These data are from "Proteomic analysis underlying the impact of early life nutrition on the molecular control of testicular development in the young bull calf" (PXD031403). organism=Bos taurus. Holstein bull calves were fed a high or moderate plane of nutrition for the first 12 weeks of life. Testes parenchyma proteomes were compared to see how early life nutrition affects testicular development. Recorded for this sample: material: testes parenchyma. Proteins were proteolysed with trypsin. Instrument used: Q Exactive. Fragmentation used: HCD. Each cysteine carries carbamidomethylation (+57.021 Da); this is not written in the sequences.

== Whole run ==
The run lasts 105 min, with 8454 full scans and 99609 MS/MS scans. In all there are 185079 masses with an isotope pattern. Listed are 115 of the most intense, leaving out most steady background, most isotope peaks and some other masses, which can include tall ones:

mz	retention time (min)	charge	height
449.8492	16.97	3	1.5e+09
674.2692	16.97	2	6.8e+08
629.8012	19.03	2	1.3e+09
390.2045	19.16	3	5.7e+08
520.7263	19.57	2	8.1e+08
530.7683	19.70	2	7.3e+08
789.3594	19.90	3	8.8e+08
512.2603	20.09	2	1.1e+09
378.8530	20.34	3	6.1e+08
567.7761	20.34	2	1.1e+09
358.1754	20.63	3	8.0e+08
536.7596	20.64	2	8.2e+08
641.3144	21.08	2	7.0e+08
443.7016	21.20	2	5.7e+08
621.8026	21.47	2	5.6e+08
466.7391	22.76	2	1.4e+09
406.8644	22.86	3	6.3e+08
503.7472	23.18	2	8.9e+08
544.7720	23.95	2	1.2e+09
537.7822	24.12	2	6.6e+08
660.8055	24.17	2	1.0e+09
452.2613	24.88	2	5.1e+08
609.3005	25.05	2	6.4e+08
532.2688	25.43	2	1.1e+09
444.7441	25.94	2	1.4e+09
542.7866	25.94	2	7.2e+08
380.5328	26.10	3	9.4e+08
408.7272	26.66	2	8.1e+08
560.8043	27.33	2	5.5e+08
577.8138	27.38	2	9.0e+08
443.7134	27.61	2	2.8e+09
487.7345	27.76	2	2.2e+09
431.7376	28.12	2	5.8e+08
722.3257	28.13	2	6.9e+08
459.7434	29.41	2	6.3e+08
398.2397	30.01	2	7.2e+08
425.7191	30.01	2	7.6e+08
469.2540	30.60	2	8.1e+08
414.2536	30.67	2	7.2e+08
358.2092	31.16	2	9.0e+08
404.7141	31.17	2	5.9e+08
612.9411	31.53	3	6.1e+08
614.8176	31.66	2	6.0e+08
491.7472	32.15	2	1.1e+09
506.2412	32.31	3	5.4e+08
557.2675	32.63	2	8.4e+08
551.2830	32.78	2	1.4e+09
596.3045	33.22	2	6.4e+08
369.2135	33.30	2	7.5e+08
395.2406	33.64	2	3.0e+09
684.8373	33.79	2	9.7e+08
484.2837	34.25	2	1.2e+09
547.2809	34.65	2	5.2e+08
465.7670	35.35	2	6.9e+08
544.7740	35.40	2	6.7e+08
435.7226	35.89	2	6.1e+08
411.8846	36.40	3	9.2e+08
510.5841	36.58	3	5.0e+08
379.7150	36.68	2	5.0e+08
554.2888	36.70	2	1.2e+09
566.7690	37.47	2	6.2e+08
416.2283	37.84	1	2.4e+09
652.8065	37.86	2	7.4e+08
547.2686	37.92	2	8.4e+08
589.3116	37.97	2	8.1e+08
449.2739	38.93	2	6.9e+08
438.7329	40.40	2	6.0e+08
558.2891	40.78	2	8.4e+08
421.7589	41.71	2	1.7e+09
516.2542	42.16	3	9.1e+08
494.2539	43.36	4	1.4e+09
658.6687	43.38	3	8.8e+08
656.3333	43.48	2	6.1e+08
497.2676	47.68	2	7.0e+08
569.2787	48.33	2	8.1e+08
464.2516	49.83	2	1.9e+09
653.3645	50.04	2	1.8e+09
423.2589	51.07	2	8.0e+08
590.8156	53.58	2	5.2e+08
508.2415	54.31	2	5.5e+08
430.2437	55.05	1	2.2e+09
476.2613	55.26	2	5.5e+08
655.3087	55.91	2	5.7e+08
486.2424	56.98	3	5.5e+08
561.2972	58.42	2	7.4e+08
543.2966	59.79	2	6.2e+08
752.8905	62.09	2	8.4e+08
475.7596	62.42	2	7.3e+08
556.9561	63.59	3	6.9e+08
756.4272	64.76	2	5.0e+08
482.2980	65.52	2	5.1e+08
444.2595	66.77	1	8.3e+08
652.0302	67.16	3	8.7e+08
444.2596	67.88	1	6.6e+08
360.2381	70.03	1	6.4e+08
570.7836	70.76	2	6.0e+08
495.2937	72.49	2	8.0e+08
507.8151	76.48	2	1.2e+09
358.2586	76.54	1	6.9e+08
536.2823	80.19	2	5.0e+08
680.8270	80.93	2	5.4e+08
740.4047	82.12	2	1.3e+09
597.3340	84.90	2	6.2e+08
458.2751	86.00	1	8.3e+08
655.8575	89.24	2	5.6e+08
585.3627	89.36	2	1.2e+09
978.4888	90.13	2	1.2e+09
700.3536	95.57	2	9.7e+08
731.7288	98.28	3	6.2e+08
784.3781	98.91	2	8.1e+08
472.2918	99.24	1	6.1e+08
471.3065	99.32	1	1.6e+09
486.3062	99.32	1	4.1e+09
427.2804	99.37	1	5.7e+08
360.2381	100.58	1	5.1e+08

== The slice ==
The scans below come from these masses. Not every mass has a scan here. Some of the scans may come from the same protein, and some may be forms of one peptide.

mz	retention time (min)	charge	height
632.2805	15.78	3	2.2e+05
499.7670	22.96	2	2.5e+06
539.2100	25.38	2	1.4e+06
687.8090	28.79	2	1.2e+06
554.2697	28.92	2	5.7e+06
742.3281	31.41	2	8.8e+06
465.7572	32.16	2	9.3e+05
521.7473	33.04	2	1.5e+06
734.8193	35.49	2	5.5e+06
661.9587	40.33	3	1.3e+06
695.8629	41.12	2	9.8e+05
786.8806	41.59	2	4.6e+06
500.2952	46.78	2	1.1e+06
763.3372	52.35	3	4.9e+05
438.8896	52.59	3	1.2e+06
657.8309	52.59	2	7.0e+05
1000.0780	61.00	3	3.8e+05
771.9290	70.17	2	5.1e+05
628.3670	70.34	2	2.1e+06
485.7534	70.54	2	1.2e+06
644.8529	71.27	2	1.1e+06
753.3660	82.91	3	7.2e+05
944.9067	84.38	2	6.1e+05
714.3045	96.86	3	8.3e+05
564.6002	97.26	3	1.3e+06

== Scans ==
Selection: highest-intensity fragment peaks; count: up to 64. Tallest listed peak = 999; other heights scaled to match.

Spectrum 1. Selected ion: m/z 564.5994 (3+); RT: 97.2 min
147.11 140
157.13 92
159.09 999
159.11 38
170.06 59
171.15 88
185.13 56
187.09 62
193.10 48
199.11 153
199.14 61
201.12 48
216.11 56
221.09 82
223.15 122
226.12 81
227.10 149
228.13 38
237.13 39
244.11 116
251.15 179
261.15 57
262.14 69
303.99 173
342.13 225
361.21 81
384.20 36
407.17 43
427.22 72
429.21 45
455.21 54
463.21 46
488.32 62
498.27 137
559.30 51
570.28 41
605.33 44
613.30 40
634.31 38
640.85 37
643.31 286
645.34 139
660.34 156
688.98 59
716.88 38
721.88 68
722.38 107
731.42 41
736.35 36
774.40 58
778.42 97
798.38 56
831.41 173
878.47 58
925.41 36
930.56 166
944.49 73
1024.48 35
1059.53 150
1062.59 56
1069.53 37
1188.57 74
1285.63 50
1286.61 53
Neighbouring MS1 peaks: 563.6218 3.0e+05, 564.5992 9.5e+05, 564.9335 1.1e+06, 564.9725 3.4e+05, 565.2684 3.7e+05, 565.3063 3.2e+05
Peak annotations:
m/z 147.11: y1
m/z 262.14: y2
m/z 361.21: y3
m/z 498.27: y4
m/z 645.34: y5
m/z 831.41: y6
m/z 944.49: y7
m/z 1059.53: y8
m/z 1188.57: y9
m/z 1285.63: y10
m/z 643.31: y10^2
m/z 429.21: y10^3
m/z 736.35: y11^2
m/z 221.09: b2
m/z 407.17: b3
m/z 634.31: y10-H2O^2
m/z 193.10: a2
m/z 199.11: internal PE-CO
m/z 216.11: internal GW-CO
m/z 227.10: internal PE
m/z 244.11: internal GW
m/z 342.13: internal PED
m/z 384.20: internal FHV
m/z 455.21: internal PEDI
m/z 159.09: immonium W
ID: YGWPEDIWFHVDK
Est. probability: 0.99

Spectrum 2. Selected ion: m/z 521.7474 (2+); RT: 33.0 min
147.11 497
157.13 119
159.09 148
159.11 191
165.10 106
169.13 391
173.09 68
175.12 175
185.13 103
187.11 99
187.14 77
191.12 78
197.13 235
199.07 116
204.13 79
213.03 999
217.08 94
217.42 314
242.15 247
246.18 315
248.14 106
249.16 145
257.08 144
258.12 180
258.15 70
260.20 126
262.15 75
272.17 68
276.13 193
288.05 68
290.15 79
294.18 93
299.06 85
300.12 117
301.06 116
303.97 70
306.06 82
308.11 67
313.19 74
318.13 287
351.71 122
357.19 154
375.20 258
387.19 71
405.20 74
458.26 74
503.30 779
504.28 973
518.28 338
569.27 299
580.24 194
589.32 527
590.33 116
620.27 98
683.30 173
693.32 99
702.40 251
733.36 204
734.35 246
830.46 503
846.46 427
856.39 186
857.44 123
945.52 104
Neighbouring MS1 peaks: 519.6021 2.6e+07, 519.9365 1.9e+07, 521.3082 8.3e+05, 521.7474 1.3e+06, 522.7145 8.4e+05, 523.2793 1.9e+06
Peak annotations: no ion series assigned
ID: not identified

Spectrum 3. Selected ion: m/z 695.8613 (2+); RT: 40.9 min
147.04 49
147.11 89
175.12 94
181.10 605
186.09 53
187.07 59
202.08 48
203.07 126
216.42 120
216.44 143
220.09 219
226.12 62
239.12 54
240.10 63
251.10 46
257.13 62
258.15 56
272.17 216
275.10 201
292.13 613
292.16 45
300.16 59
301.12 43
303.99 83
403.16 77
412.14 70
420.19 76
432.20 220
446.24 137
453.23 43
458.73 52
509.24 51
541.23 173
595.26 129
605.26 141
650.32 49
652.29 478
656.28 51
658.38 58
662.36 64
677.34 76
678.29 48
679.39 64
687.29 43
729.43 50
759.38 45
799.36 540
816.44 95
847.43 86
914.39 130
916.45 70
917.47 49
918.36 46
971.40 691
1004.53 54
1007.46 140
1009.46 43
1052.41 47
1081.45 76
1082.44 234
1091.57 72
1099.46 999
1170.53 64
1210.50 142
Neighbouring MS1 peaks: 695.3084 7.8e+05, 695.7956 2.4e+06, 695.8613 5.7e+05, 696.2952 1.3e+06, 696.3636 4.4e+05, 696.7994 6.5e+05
Peak annotations:
m/z 175.12: y1
m/z 446.24: y4
m/z 658.38: y6
m/z 729.43: y7
m/z 816.44: y8
m/z 1004.53: y10
m/z 1091.57: y11
m/z 300.16: b3
ID: LGESSTSAVLPSSR
Est. probability: 0.90
Probably mixed in: YQQGDFGYCPR (2+), giving y2 272.17, b2 292.13, b3 420.19, y3 432.20, y4 595.26, y5 652.29, y6 799.36, y8 971.40, y9 1099.46

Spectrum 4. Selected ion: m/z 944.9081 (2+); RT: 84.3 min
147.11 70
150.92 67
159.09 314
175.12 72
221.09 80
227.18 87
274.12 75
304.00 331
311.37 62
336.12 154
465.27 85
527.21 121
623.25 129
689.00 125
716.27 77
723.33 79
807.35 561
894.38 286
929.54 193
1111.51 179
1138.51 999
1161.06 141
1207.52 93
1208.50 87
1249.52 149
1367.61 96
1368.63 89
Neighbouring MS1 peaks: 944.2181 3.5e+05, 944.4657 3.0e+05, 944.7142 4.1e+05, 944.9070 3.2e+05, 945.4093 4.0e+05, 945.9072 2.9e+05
Peak annotations:
m/z 147.11: y1
m/z 807.35: y7
m/z 894.38: y8
m/z 1138.51: y10
m/z 1367.61: y12
m/z 221.09: b2
m/z 336.12: b3
m/z 623.25: b5
m/z 159.09: immonium W
ID: GYDWTQPFSPGDDEFK
Est. probability: 0.99

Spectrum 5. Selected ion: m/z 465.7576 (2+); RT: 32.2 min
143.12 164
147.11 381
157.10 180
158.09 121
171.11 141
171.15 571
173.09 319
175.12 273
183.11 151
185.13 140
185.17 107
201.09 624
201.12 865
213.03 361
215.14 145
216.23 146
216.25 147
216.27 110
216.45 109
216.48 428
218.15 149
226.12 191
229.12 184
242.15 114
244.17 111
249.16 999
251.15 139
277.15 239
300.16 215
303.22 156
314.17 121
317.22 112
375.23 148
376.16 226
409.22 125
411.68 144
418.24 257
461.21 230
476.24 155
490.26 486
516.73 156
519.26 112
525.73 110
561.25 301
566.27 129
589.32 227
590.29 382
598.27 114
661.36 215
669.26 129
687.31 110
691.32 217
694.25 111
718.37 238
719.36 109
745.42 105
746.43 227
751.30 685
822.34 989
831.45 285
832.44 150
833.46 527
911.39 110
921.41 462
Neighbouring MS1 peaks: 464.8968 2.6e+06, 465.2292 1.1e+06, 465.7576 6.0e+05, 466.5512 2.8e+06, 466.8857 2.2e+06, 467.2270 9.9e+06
Peak annotations:
m/z 147.11: y1
m/z 317.22: y3
m/z 746.43: y7
m/z 833.46: y8
m/z 157.10: a2
ID: PSGQIMAVK
Est. probability: 0.50
Could also be: PQRMRSR (0.05)

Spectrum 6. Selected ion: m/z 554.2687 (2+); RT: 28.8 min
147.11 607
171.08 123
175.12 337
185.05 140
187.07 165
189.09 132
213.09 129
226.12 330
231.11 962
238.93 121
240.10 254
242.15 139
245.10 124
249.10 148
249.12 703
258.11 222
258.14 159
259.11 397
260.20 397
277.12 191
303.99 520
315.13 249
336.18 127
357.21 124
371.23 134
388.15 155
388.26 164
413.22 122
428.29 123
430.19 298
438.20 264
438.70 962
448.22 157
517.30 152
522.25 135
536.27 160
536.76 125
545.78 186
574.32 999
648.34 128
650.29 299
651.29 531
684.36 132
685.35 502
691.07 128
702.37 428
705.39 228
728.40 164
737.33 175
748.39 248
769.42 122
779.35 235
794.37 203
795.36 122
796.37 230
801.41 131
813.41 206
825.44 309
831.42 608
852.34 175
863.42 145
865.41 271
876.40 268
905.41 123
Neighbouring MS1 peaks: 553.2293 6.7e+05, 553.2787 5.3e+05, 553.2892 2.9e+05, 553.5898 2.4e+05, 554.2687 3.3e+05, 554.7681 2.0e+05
Peak annotations:
m/z 147.11: y1
m/z 260.20: y2
m/z 388.26: y3
m/z 517.30: y4
m/z 574.32: y5
m/z 702.37: y6
m/z 831.42: y7
m/z 277.12: b2
m/z 371.23: y3-NH3
m/z 684.36: y6-H2O
m/z 685.35: y6-NH3
m/z 813.41: y7-H2O
m/z 259.11: b2-H2O
m/z 388.15: b3-H2O
m/z 249.12: a2
m/z 315.13: internal EQG
ID: EFEQGEQLK
Est. probability: 0.99

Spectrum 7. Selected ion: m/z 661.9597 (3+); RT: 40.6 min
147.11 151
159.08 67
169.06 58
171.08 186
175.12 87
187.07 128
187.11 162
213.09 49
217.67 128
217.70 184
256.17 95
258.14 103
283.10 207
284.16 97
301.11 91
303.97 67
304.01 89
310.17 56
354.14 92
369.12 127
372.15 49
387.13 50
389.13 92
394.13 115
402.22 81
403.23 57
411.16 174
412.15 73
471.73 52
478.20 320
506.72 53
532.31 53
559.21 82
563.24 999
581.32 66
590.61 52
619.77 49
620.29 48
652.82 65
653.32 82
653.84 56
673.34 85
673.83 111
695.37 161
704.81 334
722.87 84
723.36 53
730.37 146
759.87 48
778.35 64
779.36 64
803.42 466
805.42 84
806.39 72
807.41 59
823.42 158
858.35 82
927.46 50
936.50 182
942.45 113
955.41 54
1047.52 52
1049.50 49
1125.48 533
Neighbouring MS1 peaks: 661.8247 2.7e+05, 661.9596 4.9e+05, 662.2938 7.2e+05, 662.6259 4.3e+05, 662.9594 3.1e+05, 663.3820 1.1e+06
Peak annotations:
m/z 175.12: y1
m/z 858.35: y7
m/z 955.41: y8
m/z 478.20: y8^2
m/z 506.72: y9^2
m/z 1125.48: y10
m/z 563.24: y10^2
m/z 704.81: y13^2
m/z 778.35: y14^2
m/z 187.07: b2
m/z 301.11: b3
m/z 372.15: b4
m/z 169.06: b2-H2O
m/z 283.10: b3-H2O
m/z 354.14: b4-H2O
m/z 411.16: b5-H2O
m/z 412.15: b5-NH3
m/z 559.21: b6-NH3
m/z 159.08: a2
m/z 171.08: internal P[+15.9949]G
m/z 284.16: internal P[+15.9949]GI
ID: EGNAGFP[+15.9949]GIP[+15.9949]GPP[+15.9949]GHSCER
Est. probability: 0.70

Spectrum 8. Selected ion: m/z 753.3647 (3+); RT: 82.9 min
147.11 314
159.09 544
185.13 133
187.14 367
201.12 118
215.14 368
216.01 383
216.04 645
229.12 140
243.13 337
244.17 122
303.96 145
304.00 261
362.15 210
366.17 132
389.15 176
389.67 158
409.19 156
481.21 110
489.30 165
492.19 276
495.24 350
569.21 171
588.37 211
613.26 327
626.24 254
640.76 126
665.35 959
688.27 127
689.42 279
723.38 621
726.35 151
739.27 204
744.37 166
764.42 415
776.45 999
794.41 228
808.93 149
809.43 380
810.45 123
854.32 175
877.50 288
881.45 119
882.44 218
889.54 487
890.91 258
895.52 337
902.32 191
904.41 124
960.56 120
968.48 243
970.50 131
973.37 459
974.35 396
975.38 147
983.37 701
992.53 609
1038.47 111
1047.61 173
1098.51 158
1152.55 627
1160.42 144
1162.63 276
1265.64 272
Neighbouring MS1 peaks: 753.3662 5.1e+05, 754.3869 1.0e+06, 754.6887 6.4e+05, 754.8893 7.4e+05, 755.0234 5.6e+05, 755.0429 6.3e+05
Peak annotations:
m/z 147.11: y1
m/z 489.30: y4
m/z 588.37: y5
m/z 689.42: y6
m/z 776.45: y7
m/z 889.54: y8
m/z 960.56: y9
m/z 1047.61: y10
m/z 1162.63: y11
m/z 409.19: b4
m/z 569.21: b5
m/z 626.24: b6
m/z 362.15: b7^2
m/z 854.32: b8
m/z 983.37: b9
m/z 492.19: b9^2
m/z 640.76: b12-H2O^2
ID: AHEACGPMEIDSALSTVQTLK
Est. probability: 0.99

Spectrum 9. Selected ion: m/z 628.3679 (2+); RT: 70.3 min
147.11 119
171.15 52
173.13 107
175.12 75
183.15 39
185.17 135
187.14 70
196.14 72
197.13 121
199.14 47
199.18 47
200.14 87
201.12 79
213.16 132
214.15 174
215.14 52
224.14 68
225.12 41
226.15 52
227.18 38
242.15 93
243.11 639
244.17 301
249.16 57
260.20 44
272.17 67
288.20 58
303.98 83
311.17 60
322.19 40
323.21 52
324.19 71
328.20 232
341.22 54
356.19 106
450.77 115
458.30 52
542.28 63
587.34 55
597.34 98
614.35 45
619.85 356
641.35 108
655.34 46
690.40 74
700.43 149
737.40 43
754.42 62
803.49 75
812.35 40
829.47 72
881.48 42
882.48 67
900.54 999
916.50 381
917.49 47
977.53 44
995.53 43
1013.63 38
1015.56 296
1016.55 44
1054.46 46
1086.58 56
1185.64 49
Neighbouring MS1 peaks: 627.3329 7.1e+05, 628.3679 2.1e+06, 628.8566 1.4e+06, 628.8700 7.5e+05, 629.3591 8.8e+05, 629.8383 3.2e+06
Peak annotations:
m/z 147.11: y1
m/z 260.20: y2
m/z 690.40: y6
m/z 803.49: y7
m/z 900.54: y8
m/z 450.77: y8^2
m/z 1013.63: y9
m/z 243.11: b3
m/z 356.19: b4
m/z 328.20: a4
m/z 619.85: precursor-NH3^2
m/z 641.35: internal PLTTEV
ID: AGNLPLTTEVLK
Est. probability: 0.99
Probably mixed in: QLVSELETLPK (2+), giving b2 242.15, y2 244.17, b3 341.22, y4 458.30, y5 587.34, y7 829.47, y8 916.50, y9 1015.56

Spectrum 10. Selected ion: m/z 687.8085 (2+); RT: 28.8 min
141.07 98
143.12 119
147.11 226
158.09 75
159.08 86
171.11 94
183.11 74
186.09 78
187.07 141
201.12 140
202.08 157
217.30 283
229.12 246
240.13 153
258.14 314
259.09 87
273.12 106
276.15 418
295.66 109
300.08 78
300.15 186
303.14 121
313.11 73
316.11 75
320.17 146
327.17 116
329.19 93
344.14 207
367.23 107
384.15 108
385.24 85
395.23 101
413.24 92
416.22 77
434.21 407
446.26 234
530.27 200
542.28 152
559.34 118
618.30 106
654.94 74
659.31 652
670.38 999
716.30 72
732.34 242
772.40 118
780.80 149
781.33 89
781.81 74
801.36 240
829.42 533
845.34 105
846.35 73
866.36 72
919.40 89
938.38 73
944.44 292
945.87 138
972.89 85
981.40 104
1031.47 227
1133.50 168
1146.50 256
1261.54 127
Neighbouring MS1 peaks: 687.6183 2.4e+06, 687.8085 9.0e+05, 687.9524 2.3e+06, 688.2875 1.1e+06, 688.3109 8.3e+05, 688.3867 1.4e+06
Peak annotations:
m/z 329.19: y3
m/z 416.22: y4
m/z 530.27: y5
m/z 659.31: y6
m/z 772.40: y7
m/z 829.42: y8
m/z 944.44: y9
m/z 1031.47: y10
m/z 1146.50: y11
m/z 1261.54: y12
m/z 229.12: b2
m/z 344.14: b3
m/z 716.30: b7
m/z 845.34: b8
m/z 158.09: y1-NH3
m/z 201.12: a2
m/z 300.15: internal GIE
ID: LDDSN[+0.9840]GIENSGPR
Est. probability: 0.99

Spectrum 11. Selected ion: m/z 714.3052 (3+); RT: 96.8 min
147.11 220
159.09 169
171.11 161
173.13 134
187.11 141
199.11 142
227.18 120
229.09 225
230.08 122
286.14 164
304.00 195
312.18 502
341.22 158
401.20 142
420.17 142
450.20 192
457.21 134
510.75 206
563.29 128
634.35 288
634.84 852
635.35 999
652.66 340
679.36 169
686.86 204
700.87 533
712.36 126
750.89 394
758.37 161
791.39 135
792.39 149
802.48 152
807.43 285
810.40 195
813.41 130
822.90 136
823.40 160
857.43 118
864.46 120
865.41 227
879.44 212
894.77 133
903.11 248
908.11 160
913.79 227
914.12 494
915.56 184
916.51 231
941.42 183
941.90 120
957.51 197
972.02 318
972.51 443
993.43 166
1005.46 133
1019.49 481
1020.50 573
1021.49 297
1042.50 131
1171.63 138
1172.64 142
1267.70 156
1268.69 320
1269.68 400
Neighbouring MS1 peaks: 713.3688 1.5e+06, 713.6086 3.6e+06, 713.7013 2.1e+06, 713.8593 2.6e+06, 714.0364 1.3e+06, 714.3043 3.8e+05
Peak annotations:
m/z 147.11: y1
m/z 679.36: y5
m/z 810.40: y6
m/z 941.42: y7
m/z 1042.50: y8
m/z 420.17: b7^2
m/z 792.39: y6-H2O
m/z 199.11: a2
ID: [+42.0106]-PSQM[+15.9949]EHAMETMMFTFHK
Est. probability: 0.75
Could also be: [+42.0106]-PSQMEHAM[+15.9949]ETMMFTFHK (0.10)

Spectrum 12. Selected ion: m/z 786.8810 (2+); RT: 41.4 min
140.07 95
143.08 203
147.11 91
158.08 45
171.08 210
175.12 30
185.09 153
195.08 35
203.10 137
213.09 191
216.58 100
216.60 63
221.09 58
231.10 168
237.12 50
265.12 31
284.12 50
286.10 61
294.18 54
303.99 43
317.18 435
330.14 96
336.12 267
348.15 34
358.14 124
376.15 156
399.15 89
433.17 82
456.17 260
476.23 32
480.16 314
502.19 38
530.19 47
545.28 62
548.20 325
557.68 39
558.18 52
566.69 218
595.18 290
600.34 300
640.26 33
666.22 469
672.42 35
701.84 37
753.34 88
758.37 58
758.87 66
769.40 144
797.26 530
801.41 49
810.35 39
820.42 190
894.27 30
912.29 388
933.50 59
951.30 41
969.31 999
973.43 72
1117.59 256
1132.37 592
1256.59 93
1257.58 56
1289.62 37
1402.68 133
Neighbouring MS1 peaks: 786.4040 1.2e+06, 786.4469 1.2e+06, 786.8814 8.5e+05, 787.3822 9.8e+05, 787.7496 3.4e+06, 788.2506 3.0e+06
Peak annotations:
m/z 147.11: y1
m/z 317.18: y3
m/z 600.34: y6
m/z 820.42: y8
m/z 933.50: y9
m/z 1117.59: y11
m/z 1402.68: y14
m/z 701.84: y14^2
m/z 758.37: y15^2
m/z 171.08: b2
m/z 284.12: b3
m/z 456.17: b5
m/z 640.26: b7
m/z 753.34: b8
m/z 810.35: b9
m/z 973.43: b10
m/z 1256.59: b13
m/z 143.08: a2
m/z 286.10: internal P[+15.9949]GD
m/z 399.15: internal P[+15.9949]P[+15.9949]GD
m/z 758.87: y15^2 13C
ID: GP[+15.9949]P[+15.9949]GDP[+15.9949]AIGYP[+15.9949]GLP[+15.9949]GK
Est. probability: 0.75

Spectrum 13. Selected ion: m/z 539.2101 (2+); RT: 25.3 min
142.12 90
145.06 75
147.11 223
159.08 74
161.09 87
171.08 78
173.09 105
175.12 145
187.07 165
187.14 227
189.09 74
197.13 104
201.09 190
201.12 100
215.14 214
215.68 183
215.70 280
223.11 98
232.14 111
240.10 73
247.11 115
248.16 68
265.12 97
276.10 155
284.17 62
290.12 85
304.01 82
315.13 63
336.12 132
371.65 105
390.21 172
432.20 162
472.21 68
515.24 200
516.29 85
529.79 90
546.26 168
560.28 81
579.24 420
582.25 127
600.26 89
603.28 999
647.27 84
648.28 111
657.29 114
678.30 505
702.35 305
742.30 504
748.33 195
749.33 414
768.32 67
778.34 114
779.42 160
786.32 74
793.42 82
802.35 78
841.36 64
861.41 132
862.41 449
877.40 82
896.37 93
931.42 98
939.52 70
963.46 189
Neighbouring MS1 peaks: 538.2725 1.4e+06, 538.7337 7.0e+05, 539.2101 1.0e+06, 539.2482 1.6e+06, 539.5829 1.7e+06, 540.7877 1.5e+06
Peak annotations:
m/z 276.10: y2
m/z 432.20: y3
m/z 579.24: y4
m/z 742.30: y5
m/z 371.65: y5^2
m/z 336.12: b3
m/z 515.24: y4-CH4SO
m/z 678.30: y5-CH4SO
m/z 841.36: y6-CH4SO
m/z 145.06: a2
ID: DGYYM[+15.9949]RPC
Est. probability: 0.98

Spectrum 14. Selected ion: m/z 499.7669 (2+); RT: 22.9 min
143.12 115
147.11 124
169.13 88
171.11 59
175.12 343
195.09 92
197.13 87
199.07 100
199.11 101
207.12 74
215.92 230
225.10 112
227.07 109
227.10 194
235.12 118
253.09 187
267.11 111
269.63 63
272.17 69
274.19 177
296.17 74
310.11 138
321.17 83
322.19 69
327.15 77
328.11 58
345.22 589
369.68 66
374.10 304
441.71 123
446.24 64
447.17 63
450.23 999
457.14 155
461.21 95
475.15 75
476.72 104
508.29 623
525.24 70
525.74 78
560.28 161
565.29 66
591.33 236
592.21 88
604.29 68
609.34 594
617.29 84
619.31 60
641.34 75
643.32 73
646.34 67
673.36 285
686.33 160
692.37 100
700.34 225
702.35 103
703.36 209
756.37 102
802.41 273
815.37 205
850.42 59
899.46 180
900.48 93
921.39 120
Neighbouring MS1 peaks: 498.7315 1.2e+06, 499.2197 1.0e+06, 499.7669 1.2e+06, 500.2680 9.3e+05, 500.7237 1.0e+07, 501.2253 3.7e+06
Peak annotations:
m/z 147.11: y1
m/z 446.24: y4
m/z 560.28: y5
m/z 673.36: y6
m/z 802.41: y7
m/z 899.46: y8
m/z 450.23: y8^2
m/z 197.13: b2
m/z 169.13: a2
ID: VPEINGQNK
Est. probability: 0.99

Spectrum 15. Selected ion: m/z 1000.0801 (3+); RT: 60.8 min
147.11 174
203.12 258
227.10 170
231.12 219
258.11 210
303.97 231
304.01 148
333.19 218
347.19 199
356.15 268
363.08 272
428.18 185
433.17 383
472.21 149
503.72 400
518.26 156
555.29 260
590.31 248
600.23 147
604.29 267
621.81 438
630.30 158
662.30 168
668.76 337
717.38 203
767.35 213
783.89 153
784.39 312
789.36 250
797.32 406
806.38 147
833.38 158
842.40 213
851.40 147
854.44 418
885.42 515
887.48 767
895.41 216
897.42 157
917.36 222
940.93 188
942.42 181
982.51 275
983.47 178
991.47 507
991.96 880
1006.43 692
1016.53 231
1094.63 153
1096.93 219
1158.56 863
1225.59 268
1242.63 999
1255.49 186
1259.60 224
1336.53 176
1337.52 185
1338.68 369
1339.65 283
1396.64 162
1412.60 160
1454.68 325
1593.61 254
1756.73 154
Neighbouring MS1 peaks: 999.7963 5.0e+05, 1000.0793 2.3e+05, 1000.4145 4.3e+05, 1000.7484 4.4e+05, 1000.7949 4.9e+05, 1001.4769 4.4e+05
Peak annotations:
m/z 333.19: y3
m/z 1006.43: y10
m/z 503.72: y10^2
m/z 1336.53: y13
m/z 668.76: y13^2
m/z 1593.61: y16
m/z 797.32: y16^2
m/z 1096.93: y22^2
m/z 1255.49: y25^2
m/z 806.38: b8
m/z 942.42: y10-CH4SO
m/z 472.21: b5-NH3
m/z 1337.52: y13 13C
ID: GNIGFP[+15.9949]GFP[+15.9949]GDQGEP[+15.9949]GSP[+15.9949]GCP[+15.9949]GPSGM[+15.9949]DGTR
Est. probability: 0.30
Could also be: GNIGFP[+15.9949]GFP[+15.9949]GDQGEP[+15.9949]GSP[+15.9949]GCP[+15.9949]GP[+15.9949]SGMDGTR (0.05)

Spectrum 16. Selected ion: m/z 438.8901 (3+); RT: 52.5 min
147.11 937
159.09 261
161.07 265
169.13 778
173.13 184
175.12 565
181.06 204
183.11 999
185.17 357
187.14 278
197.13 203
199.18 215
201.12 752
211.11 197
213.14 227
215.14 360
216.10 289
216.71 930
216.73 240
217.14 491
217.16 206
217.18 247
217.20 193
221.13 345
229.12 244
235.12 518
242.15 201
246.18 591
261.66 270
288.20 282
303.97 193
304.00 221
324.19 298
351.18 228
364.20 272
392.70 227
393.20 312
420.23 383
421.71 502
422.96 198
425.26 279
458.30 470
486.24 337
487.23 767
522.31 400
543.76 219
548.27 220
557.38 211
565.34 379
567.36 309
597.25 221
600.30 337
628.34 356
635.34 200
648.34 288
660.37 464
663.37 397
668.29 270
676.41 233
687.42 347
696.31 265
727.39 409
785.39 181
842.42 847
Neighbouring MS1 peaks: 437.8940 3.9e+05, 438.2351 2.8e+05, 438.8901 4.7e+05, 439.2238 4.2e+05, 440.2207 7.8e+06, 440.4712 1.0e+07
Peak annotations:
m/z 147.11: y1
m/z 246.18: y2
m/z 567.36: y5
m/z 727.39: y6
m/z 364.20: y6^2
m/z 842.42: y7
m/z 421.71: y7^2
m/z 487.23: y8^2
m/z 229.12: b2
m/z 211.11: b2-H2O
m/z 324.19: b3-H2O
m/z 201.12: a2
ID: EVLMDCAHLVK
Est. probability: 0.99

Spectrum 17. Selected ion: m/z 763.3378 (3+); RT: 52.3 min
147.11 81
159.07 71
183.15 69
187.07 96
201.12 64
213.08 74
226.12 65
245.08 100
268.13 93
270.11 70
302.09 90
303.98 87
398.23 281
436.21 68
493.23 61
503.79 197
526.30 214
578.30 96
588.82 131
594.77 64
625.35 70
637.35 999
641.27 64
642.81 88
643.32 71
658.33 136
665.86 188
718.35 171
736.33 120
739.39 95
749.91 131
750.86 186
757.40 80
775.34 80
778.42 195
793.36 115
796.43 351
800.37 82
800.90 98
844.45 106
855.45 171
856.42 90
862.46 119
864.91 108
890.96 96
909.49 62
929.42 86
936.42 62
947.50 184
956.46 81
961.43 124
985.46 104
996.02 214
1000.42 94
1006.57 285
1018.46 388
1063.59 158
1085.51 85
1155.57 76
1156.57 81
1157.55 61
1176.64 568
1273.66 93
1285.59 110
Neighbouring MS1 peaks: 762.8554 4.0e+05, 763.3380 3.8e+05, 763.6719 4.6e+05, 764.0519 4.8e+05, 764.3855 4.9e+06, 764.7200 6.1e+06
Peak annotations:
m/z 855.45: y7
m/z 642.81: y11^2
m/z 750.86: y13^2
m/z 864.91: y15^2
m/z 929.42: y16^2
m/z 187.07: b2
m/z 302.09: b3
m/z 159.07: a2
ID: GEDEEEVSEAQETPDHAIFR
Est. probability: 0.90

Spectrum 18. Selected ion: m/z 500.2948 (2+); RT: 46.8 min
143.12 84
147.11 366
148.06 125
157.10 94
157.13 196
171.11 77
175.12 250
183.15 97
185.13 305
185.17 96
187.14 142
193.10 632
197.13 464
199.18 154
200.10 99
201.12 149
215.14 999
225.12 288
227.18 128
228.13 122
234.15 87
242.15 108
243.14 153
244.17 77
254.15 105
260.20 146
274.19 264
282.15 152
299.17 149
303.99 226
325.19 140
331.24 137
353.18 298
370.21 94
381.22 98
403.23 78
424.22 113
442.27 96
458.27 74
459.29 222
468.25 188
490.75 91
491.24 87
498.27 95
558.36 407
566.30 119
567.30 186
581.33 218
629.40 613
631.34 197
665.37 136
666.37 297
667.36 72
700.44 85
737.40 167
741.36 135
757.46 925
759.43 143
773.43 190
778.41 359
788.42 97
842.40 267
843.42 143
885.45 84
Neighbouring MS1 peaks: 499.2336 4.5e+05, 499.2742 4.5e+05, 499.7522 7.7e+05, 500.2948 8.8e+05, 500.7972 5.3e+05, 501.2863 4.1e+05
Peak annotations:
m/z 147.11: y1
m/z 260.20: y2
m/z 331.24: y3
m/z 459.29: y4
m/z 558.36: y5
m/z 629.40: y6
m/z 700.44: y7
m/z 757.46: y8
m/z 243.14: b2
m/z 442.27: y4-NH3
m/z 225.12: b2-H2O
m/z 282.15: b3-H2O
m/z 353.18: b4-H2O
m/z 424.22: b5-H2O
m/z 215.14: a2
m/z 200.10: internal GAA
m/z 242.15: internal IGA
m/z 299.17: internal AVQ
m/z 370.21: internal AAVQ
ID: EIGAAVQALK
Est. probability: 0.99

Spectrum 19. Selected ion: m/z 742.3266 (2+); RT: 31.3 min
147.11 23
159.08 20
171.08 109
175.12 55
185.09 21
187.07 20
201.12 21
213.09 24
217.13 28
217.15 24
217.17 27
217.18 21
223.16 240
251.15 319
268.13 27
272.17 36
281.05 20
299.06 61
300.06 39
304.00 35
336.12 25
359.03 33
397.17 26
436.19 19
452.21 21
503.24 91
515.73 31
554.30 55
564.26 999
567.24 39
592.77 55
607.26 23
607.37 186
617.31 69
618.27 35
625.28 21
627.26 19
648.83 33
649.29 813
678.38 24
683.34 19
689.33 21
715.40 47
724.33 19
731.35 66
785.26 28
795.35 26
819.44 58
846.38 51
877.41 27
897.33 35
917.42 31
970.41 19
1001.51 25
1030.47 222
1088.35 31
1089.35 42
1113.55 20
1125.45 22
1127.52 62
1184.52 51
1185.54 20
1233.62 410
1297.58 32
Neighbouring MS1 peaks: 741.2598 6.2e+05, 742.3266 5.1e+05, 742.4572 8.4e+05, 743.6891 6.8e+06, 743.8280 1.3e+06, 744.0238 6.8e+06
Peak annotations:
m/z 175.12: y1
m/z 272.17: y2
m/z 503.24: y4
m/z 618.27: y5
m/z 731.35: y6
m/z 846.38: y7
m/z 917.42: y8
m/z 1030.47: y9
m/z 515.73: y9^2
m/z 1127.52: y10
m/z 564.26: y10^2
m/z 1184.52: y11
m/z 592.77: y11^2
m/z 1297.58: y12
m/z 649.29: y12^2
m/z 187.07: b2
m/z 567.24: b6
m/z 436.19: b5-H2O
m/z 159.08: a2
m/z 171.08: internal P[+15.9949]G
m/z 185.09: internal P[+15.9949]A
m/z 268.13: internal P[+15.9949]GP
m/z 397.17: internal EP[+15.9949]GP
m/z 452.21: internal P[+15.9949]GPP[+15.9949]A
m/z 625.28: internal PP[+15.9949]ADLD
ID: GEP[+15.9949]GPP[+15.9949]ADLDACPR
Est. probability: 0.90

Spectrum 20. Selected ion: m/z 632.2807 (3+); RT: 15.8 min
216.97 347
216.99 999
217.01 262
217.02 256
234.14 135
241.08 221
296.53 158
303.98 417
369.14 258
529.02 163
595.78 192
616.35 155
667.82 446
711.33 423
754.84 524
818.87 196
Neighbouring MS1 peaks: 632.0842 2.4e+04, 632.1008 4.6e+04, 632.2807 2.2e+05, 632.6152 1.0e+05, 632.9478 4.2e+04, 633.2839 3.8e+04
Peak annotations:
m/z 616.35: y5
m/z 595.78: y11^2
m/z 667.82: y13^2
m/z 711.33: y14^2
m/z 754.84: y15^2
m/z 818.87: y16^2
m/z 241.08: b2-H2O
m/z 369.14: b3-H2O
ID: EEQSSGSAETGSEDRTPK
Est. probability: 0.90

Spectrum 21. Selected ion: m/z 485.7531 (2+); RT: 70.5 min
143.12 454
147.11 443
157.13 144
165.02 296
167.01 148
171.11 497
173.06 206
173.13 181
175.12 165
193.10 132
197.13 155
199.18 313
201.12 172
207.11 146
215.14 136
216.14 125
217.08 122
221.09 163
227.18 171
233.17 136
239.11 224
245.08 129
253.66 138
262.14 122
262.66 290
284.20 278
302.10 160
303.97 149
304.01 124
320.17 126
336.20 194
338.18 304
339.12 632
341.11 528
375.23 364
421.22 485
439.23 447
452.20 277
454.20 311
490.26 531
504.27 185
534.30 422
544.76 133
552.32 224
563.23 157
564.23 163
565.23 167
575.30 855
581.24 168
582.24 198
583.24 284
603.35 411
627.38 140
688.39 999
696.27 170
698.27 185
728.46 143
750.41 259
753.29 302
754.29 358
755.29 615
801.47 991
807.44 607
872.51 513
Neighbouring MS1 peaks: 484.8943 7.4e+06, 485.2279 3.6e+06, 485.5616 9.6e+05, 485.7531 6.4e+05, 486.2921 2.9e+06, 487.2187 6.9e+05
Peak annotations:
m/z 175.12: y1
m/z 490.26: y4
m/z 603.35: y5
m/z 750.41: y6
m/z 807.44: y7
m/z 221.09: b2
m/z 193.10: a2
ID: YGFIDLSR
Est. probability: 0.90
Probably mixed in: VAILAELDK (2+), giving y1 147.11, b2 171.11, y2 262.14, b3 284.20, y4 504.27, y5 575.30, y6 688.39, y7 801.47, y8 872.51

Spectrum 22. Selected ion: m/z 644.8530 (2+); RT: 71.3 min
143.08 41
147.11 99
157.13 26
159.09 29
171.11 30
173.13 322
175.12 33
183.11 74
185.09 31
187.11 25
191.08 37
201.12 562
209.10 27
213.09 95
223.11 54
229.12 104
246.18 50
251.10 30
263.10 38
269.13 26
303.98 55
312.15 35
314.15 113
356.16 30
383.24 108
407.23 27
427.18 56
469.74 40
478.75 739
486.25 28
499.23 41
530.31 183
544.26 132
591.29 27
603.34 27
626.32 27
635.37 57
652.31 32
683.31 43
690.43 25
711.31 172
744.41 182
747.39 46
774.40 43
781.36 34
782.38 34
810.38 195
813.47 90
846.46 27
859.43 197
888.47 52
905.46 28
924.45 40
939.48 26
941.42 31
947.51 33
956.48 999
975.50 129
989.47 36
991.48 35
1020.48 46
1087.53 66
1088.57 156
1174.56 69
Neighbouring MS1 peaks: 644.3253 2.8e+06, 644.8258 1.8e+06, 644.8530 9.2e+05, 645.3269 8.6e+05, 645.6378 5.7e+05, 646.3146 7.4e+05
Peak annotations:
m/z 147.11: y1
m/z 603.34: y5
m/z 888.47: y8
m/z 975.50: y9
m/z 1088.57: y10
m/z 201.12: b2
m/z 183.11: b2-H2O
m/z 173.13: a2
ID: TVISGDLLIDDK
Est. probability: 0.90

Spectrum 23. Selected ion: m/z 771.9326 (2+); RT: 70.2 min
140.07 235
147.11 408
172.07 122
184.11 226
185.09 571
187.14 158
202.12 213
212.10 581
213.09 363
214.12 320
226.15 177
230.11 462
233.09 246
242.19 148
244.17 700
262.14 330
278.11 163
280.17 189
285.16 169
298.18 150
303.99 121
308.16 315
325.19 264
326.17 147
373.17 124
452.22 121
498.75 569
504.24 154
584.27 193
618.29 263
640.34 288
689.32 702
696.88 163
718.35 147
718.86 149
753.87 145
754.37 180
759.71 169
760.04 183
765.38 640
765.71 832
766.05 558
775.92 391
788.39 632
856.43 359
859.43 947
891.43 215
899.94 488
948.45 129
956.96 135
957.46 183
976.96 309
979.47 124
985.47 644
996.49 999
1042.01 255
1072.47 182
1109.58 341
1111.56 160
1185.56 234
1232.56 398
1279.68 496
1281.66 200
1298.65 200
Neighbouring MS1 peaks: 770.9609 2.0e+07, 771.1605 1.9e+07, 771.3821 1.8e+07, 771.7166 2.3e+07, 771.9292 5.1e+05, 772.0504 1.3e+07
Peak annotations: no ion series assigned
ID: unassigned

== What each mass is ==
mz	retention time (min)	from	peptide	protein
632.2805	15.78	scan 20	EEQSSGSAETGSEDRTPK	MTPAP
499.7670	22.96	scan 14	VPEINGQNK	EMB
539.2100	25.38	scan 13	DGYYM[+15.9949]RPC	ALDH9A1
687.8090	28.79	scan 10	LDDSN[+0.9840]GIENSGPR	EMB
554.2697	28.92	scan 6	EFEQGEQLK	EMB
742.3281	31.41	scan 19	GEP[+15.9949]GPP[+15.9949]ADLDACPR	COL4A4
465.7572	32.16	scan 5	PSGQIMAVK (uncertain)	MAP2K4, if the peptide is right
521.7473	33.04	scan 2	unassigned	-
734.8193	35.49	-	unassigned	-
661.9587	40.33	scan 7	EGNAGFP[+15.9949]GIP[+15.9949]GPP[+15.9949]GHSCER (uncertain)	COL4A4, if the peptide is right
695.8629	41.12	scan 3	LGESSTSAVLPSSR	PLEKHA2
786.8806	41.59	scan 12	GP[+15.9949]P[+15.9949]GDP[+15.9949]AIGYP[+15.9949]GLP[+15.9949]GK (uncertain)	COL4A4, if the peptide is right
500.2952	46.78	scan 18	EIGAAVQALK	PLEKHA2
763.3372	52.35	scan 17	GEDEEEVSEAQETPDHAIFR	AEBP1
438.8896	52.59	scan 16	EVLMDCAHLVK	CCDC25
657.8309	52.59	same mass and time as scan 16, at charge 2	EVLMDCAHLVK	CCDC25
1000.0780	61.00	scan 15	GNIGFP[+15.9949]GFP[+15.9949]GDQGEP[+15.9949]GSP[+15.9949]GCP[+15.9949]GPSGM[+15.9949]DGTR (only a guess)	COL4A4, if the peptide is right
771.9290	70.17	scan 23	unassigned	-
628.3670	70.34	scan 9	AGNLPLTTEVLK	PLEKHA2
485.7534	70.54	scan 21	YGFIDLSR	DPP9
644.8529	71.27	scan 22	TVISGDLLIDDK	NT5C
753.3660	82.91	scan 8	AHEACGPMEIDSALSTVQTLK	TLN2
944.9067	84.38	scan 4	GYDWTQPFSPGDDEFK	DPP9
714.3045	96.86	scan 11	[+42.0106]-PSQM[+15.9949]EHAMETMMFTFHK (site uncertain)	S100A10
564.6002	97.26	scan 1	YGWPEDIWFHVDK	CCDC25

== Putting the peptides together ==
- Scans 1 and 16: 2 peptides of Coiled-coil domain-containing protein 25 (CCDC25, Q3SZX8). These scans cover residues 32-44 and 66-76 of its 208 residues.
- Scans 3, 9 and 18: 3 peptides of Pleckstrin homology domain-containing family A member 2 (PLEKHA2, Q3ZBA3). These scans cover residues 119-130, 292-301 and 383-396 of its 425 residues.
- Scans 4 and 21: 2 peptides of dipeptidyl-peptidase IV (DPP9, A0AAA9TPR5). These scans cover residues 524-539 and 775-782 of its 922 residues.
- Scans 6, 10 and 14: 3 peptides of Embigin (EMB, A0AAA9SGX1). These scans cover residues 247-255 and 387-408 of its 417 residues.